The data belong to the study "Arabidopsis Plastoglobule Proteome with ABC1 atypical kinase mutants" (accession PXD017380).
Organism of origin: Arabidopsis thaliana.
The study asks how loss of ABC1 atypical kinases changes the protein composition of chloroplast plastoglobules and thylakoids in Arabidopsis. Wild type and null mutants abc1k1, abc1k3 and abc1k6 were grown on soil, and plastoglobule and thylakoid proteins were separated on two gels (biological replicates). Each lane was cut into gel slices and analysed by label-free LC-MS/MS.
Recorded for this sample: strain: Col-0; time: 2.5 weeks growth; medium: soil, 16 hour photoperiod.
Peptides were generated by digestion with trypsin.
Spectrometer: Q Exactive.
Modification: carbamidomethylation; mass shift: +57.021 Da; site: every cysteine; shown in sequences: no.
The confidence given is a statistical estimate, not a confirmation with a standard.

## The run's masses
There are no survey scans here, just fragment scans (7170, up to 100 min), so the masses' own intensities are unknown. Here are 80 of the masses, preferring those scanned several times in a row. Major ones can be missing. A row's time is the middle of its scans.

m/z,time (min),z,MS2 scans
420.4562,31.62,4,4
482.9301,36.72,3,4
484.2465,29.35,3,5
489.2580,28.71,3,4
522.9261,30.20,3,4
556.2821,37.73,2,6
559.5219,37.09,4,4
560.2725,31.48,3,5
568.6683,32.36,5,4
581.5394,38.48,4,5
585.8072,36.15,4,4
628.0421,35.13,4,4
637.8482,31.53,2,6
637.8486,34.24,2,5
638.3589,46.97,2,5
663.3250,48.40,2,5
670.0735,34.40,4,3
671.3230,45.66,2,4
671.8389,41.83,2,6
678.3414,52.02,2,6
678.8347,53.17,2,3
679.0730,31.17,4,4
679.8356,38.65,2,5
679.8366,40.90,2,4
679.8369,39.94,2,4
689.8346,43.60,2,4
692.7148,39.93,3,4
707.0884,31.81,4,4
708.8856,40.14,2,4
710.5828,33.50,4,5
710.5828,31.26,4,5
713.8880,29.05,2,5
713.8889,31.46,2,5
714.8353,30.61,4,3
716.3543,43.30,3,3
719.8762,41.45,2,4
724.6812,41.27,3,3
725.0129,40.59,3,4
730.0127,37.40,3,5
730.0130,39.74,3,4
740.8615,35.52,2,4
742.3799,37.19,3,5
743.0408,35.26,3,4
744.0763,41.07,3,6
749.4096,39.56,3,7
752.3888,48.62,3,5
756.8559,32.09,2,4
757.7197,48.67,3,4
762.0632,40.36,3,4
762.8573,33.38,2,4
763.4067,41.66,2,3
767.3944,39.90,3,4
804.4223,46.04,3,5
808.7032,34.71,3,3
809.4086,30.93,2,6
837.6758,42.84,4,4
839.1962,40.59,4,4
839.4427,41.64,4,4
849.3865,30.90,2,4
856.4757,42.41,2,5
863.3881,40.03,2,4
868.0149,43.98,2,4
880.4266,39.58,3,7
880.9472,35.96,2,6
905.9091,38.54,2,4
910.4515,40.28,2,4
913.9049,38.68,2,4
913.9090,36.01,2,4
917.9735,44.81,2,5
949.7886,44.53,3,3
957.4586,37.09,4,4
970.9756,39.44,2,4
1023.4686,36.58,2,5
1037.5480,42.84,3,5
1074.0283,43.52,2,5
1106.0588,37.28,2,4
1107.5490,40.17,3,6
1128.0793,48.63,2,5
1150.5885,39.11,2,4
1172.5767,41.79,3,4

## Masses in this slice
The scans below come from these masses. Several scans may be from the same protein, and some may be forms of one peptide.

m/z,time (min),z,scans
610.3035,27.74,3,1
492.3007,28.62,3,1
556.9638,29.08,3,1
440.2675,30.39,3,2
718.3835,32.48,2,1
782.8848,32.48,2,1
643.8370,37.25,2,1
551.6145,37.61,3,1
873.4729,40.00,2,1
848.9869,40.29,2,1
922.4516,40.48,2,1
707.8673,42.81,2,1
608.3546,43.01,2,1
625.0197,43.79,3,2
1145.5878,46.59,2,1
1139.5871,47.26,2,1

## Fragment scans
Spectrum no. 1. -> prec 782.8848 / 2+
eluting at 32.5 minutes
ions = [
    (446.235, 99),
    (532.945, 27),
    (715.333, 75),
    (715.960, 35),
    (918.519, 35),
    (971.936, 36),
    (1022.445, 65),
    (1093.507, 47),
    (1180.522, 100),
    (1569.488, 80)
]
Candidate: SLAISAGSYPGDPSSR
Certainty: 90%
Source protein: Dicarboxylate transporter 2.2, chloroplastic (DIT2-2, Q9FMF8)
Explained peaks:
446.235 → y4
715.333 → y7
1022.445 → y10
1093.507 → y11
1180.522 → y12

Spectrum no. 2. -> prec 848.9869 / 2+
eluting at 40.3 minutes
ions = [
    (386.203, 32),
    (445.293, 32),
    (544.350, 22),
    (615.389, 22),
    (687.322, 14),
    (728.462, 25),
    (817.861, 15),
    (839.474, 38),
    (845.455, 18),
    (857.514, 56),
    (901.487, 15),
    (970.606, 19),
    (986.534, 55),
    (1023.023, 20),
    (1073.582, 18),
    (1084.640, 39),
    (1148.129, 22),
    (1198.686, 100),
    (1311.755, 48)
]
Candidate: ISGQLNNLELAVNLAK
Certainty: 99%
Source protein: Clathrin heavy chain 1 (CHC1, Q0WNJ6) (or a close relative)
Explained peaks:
544.350 → y5
615.389 → y6
728.462 → y7
857.514 → y8
970.606 → y9
1084.640 → y10
1198.686 → y11
1311.755 → y12
386.203 → b4

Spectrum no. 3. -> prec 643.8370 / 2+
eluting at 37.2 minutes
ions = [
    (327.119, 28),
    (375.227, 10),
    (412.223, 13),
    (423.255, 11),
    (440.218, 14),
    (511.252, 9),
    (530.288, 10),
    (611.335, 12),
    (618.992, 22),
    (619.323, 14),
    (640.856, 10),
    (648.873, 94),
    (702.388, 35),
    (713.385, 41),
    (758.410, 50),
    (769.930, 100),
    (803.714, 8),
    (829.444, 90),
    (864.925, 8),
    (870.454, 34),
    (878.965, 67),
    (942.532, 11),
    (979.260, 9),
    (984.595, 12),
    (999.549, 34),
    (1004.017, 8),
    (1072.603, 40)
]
Candidate: ESAGLAFSTLYK
Certainty: 99%
Source protein: Protein ILITYHIA (ILA, F4I893)
Explained peaks:
423.255 → y3
611.335 → y5
758.410 → y6
829.444 → y7
942.532 → y8
999.549 → y9
440.218 → b5-H2O
511.252 → b6-H2O

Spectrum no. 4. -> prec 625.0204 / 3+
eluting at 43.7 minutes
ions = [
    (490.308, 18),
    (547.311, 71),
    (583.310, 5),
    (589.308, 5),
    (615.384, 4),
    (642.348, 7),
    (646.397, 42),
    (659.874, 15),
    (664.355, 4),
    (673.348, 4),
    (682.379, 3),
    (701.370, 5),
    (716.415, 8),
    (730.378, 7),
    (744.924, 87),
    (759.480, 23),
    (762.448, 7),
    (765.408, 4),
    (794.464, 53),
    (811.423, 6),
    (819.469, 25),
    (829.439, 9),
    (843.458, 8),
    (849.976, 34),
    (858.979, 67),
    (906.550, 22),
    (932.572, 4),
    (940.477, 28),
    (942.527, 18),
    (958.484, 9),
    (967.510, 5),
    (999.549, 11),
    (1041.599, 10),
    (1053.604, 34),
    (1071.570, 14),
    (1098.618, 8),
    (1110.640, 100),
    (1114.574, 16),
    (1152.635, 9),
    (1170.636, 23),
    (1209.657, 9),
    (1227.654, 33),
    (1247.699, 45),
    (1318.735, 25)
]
Candidate: GVEVGLAHGFFLVGPFVK
Certainty: 99%
Source protein: Photosystem I reaction center subunit XI, chloroplastic (PSAL, Q9SUI4)
Explained peaks:
490.308 → y4
646.397 → y6
759.480 → y7
906.550 → y8
1053.604 → y9
1110.640 → y10
1247.699 → y11
1318.735 → y12
659.874 → y12^2+
716.415 → y13^2+
744.924 → y14^2+
794.464 → y15^2+
858.979 → y16^2+
967.510 → b10
1114.574 → b11
1227.654 → b12
547.311 → y10-NH3^2+
849.976 → y16-H2O^2+
1209.657 → b12-H2O

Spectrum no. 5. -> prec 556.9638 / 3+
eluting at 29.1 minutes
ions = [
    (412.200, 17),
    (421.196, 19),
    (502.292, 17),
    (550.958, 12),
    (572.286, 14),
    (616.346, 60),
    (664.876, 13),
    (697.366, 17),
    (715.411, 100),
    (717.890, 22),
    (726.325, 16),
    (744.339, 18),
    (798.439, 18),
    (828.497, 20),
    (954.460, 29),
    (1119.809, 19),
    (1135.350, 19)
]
Candidate: KHEFDSPLVNNAGIK
Certainty: 90%
Source protein: PWWP domain-containing protein 3 (PDP3, Q9FNE4)
Explained peaks:
502.292 → y5
616.346 → y6
715.411 → y7
828.497 → y8
744.339 → b6
421.196 → b7^2+
954.460 → b8
726.325 → b6-H2O
550.958 → p-H2O^3+

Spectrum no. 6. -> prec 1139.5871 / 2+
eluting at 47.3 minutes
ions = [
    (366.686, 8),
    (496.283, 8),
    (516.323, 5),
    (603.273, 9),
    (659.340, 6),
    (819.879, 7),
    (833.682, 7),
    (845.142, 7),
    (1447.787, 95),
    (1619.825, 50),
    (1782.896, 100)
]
Candidate: LDPAVYGDPTSLITW[+3.9949]EIVER
Certainty: 35%
Other possibilities: other - 65%
Source protein: Lipoxygenase 2, chloroplastic (LOX2, P38418), if the peptide is right
Explained peaks:
516.323 → y4
1447.787 → y12
1619.825 → y14
1782.896 → y15
496.283 → b5
659.340 → b6

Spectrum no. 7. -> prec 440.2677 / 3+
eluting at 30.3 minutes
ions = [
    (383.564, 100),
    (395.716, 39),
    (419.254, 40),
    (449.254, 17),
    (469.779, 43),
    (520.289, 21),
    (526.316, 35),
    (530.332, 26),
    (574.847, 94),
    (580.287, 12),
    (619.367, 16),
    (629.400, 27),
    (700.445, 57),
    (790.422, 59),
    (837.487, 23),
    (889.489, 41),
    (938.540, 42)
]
Candidate: VAPLTHAVGNVLK
Certainty: 99%
Source protein: Triose phosphate/phosphate translocator TPT, chloroplastic (TPT, Q9ZSR7)
Explained peaks:
530.332 → y5
629.400 → y6
700.445 → y7
837.487 → y8
419.254 → y8^2+
938.540 → y9
469.779 → y9^2+
526.316 → y10^2+
574.847 → y11^2+
383.564 → y11^3+
619.367 → b6
449.254 → internal PLTH
520.289 → internal PLTHA

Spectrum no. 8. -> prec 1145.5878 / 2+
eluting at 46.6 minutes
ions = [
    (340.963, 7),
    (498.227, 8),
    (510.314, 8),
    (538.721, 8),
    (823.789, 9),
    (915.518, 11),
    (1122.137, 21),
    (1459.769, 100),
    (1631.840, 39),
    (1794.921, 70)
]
Candidate: LDPAVYGDPTSLITW[+15.9949]EIVER
Certainty: 30%
Other possibilities: LDPAVYGDP[+15.9949]TSLITWEIVER - 10%; other - 60%
Localization is not certain.
Source protein: Lipoxygenase 2, chloroplastic (LOX2, P38418), if the peptide is right
Explained peaks, taking the likeliest candidate:
1459.769 → y12
1631.840 → y14
1794.921 → y15

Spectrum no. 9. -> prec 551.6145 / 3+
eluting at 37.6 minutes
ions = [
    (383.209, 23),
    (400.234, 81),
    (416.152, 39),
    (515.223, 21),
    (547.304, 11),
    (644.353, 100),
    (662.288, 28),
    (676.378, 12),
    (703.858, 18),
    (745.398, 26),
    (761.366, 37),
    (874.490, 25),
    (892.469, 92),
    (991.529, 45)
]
Candidate: FVYDHVFTPFPQR
Certainty: 99%
Source protein: hypothetical protein (AT9943_LOCUS21871, A0A7G2FF88)
Explained peaks:
400.234 → y3
547.304 → y4
644.353 → y5
745.398 → y6
892.469 → y7
991.529 → y8
703.858 → y11^2+
662.288 → b5
761.366 → b6
383.209 → y3-NH3
515.223 → internal VYDH

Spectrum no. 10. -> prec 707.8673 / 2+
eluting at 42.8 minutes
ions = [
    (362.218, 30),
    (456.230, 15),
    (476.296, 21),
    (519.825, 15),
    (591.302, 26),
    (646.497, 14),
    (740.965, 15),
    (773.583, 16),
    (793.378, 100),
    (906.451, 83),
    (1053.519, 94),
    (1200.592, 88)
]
Candidate: TLFFLSDDSTLR
Certainty: 90%
Source protein: Lipoxygenase 2, chloroplastic (LOX2, P38418)
Explained peaks:
591.302 → y5
793.378 → y7
906.451 → y8
1053.519 → y9
1200.592 → y10

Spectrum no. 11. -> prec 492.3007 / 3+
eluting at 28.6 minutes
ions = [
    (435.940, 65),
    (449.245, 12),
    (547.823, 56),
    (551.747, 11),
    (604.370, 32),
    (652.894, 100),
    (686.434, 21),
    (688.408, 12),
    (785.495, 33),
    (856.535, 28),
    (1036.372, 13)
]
Compared with scan 7, this peptide measures about 156.10 Da heavier. Shifted by that mass, divided by the ion's charge: that scan's y5 to 686.434 (y6 here), y6 to 785.495 (y7 here), y7 to 856.535 (y8 here), y9^2+ to 547.823 (y10^2+ here), y10^2+ to 604.370 (y11^2+ here).
Candidate: VAPLTHAVGNVLKR
Certainty: 99%
Source protein: Triose phosphate/phosphate translocator TPT, chloroplastic (TPT, Q9ZSR7)
Explained peaks:
686.434 → y6
785.495 → y7
856.535 → y8
547.823 → y10^2+
604.370 → y11^2+
652.894 → y12^2+
688.408 → y13^2+

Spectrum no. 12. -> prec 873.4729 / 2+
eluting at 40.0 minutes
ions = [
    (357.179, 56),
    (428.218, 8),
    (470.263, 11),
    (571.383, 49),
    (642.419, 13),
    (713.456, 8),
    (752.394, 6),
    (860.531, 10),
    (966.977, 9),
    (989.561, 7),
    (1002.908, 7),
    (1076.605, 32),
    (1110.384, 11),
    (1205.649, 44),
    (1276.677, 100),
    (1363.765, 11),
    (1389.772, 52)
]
Candidate: NEILAESEFAAPTIIK
Certainty: 99%
Source protein: NADH-ubiquinone oxidoreductase chain 5 (ND5, P29388)
Explained peaks:
571.383 → y5
642.419 → y6
713.456 → y7
860.531 → y8
989.561 → y9
1076.605 → y10
1205.649 → y11
1276.677 → y12
1389.772 → y13
357.179 → b3
470.263 → b4

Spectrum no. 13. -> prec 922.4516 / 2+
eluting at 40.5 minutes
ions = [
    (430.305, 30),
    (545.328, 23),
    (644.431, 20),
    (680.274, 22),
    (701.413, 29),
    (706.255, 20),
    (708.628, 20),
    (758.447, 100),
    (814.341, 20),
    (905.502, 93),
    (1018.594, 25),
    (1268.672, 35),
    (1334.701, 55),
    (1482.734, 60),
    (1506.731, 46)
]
Candidate: FSQM[+15.9949]NSDLFGGVDAIVK
Certainty: 90%
Source protein: Coatomer subunit alpha-2 (At2g21390, Q9SJT9)
Explained peaks:
430.305 → y4
545.328 → y5
701.413 → y7
758.447 → y8
905.502 → y9
1018.594 → y10
1334.701 → y13

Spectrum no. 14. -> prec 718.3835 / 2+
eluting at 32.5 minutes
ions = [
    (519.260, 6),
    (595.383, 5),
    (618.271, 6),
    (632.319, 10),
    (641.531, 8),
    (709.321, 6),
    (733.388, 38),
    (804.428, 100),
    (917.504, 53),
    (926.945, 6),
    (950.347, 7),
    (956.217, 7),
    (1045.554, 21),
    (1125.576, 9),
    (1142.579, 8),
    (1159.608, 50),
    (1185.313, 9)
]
Candidate: LYNQLATNTLER
Certainty: 90%
Source protein: Triose phosphate/phosphate translocator TPT, chloroplastic (TPT, Q9ZSR7)
Explained peaks:
733.388 → y6
917.504 → y8
1045.554 → y9
1159.608 → y10
519.260 → b4
804.428 → b7
1142.579 → y10-NH3

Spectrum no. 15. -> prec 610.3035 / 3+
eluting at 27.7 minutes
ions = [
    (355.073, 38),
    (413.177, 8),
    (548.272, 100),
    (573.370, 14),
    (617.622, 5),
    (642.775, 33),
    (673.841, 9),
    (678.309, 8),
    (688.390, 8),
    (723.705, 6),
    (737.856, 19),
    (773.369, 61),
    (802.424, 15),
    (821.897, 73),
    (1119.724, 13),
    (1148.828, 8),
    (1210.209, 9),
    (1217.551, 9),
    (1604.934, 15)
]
Candidate: SVPAEDENGKNDVDVLK
Certainty: 90%
Source protein: Sister chromatid cohesion protein PDS5 homolog A (PDS5A, B6EUB3)
Explained peaks:
573.370 → y5
688.390 → y6
802.424 → y7
737.856 → y13^2+
773.369 → y14^2+
821.897 → y15^2+
548.272 → y15^3+
678.309 → b13^2+

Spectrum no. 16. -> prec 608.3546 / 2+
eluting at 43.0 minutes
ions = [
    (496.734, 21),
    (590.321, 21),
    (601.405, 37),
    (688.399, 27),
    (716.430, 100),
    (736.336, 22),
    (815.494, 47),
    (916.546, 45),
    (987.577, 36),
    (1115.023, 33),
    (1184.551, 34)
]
Candidate: DLATVDSILLR
Certainty: 99%
Source protein: 4-hydroxy-3-methylbut-2-en-1-yl diphosphate synthase (ferredoxin), chloroplastic (ISPG, F4K0E8)
Explained peaks:
601.405 → y5
716.430 → y6
815.494 → y7
916.546 → y8
987.577 → y9

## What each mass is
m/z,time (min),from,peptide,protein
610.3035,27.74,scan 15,SVPAEDENGKNDVDVLK,PDS5A
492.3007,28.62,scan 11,VAPLTHAVGNVLKR,TPT
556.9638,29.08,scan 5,KHEFDSPLVNNAGIK,PDP3
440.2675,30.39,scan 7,VAPLTHAVGNVLK,TPT
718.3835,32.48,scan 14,LYNQLATNTLER,TPT
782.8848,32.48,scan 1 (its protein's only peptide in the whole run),SLAISAGSYPGDPSSR,DIT2-2 (rests on one peptide)
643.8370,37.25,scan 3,ESAGLAFSTLYK,ILA
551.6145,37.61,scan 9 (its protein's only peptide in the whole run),FVYDHVFTPFPQR,hypothetical protein (A0A7G2FF88) (rests on one peptide)
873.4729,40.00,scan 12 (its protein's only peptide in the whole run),NEILAESEFAAPTIIK,ND5 (rests on one peptide)
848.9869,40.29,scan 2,ISGQLNNLELAVNLAK,CHC1 (or a close relative)
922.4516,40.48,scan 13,FSQM[+15.9949]NSDLFGGVDAIVK,At2g21390
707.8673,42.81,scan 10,TLFFLSDDSTLR,LOX2
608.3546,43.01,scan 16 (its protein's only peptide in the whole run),DLATVDSILLR,ISPG (rests on one peptide)
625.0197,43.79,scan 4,GVEVGLAHGFFLVGPFVK,PSAL
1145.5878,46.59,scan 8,LDPAVYGDPTSLITW[+15.9949]EIVER (only a guess),"LOX2, if the peptide is right"
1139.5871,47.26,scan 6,LDPAVYGDPTSLITW[+3.9949]EIVER (only a guess),"LOX2, if the peptide is right"

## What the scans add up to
- Scans 7, 11 and 14: 3 peptides of Triose phosphate/phosphate translocator TPT, chloroplastic (TPT, Q9ZSR7). These scans cover residues 335-360 of its 410 residues.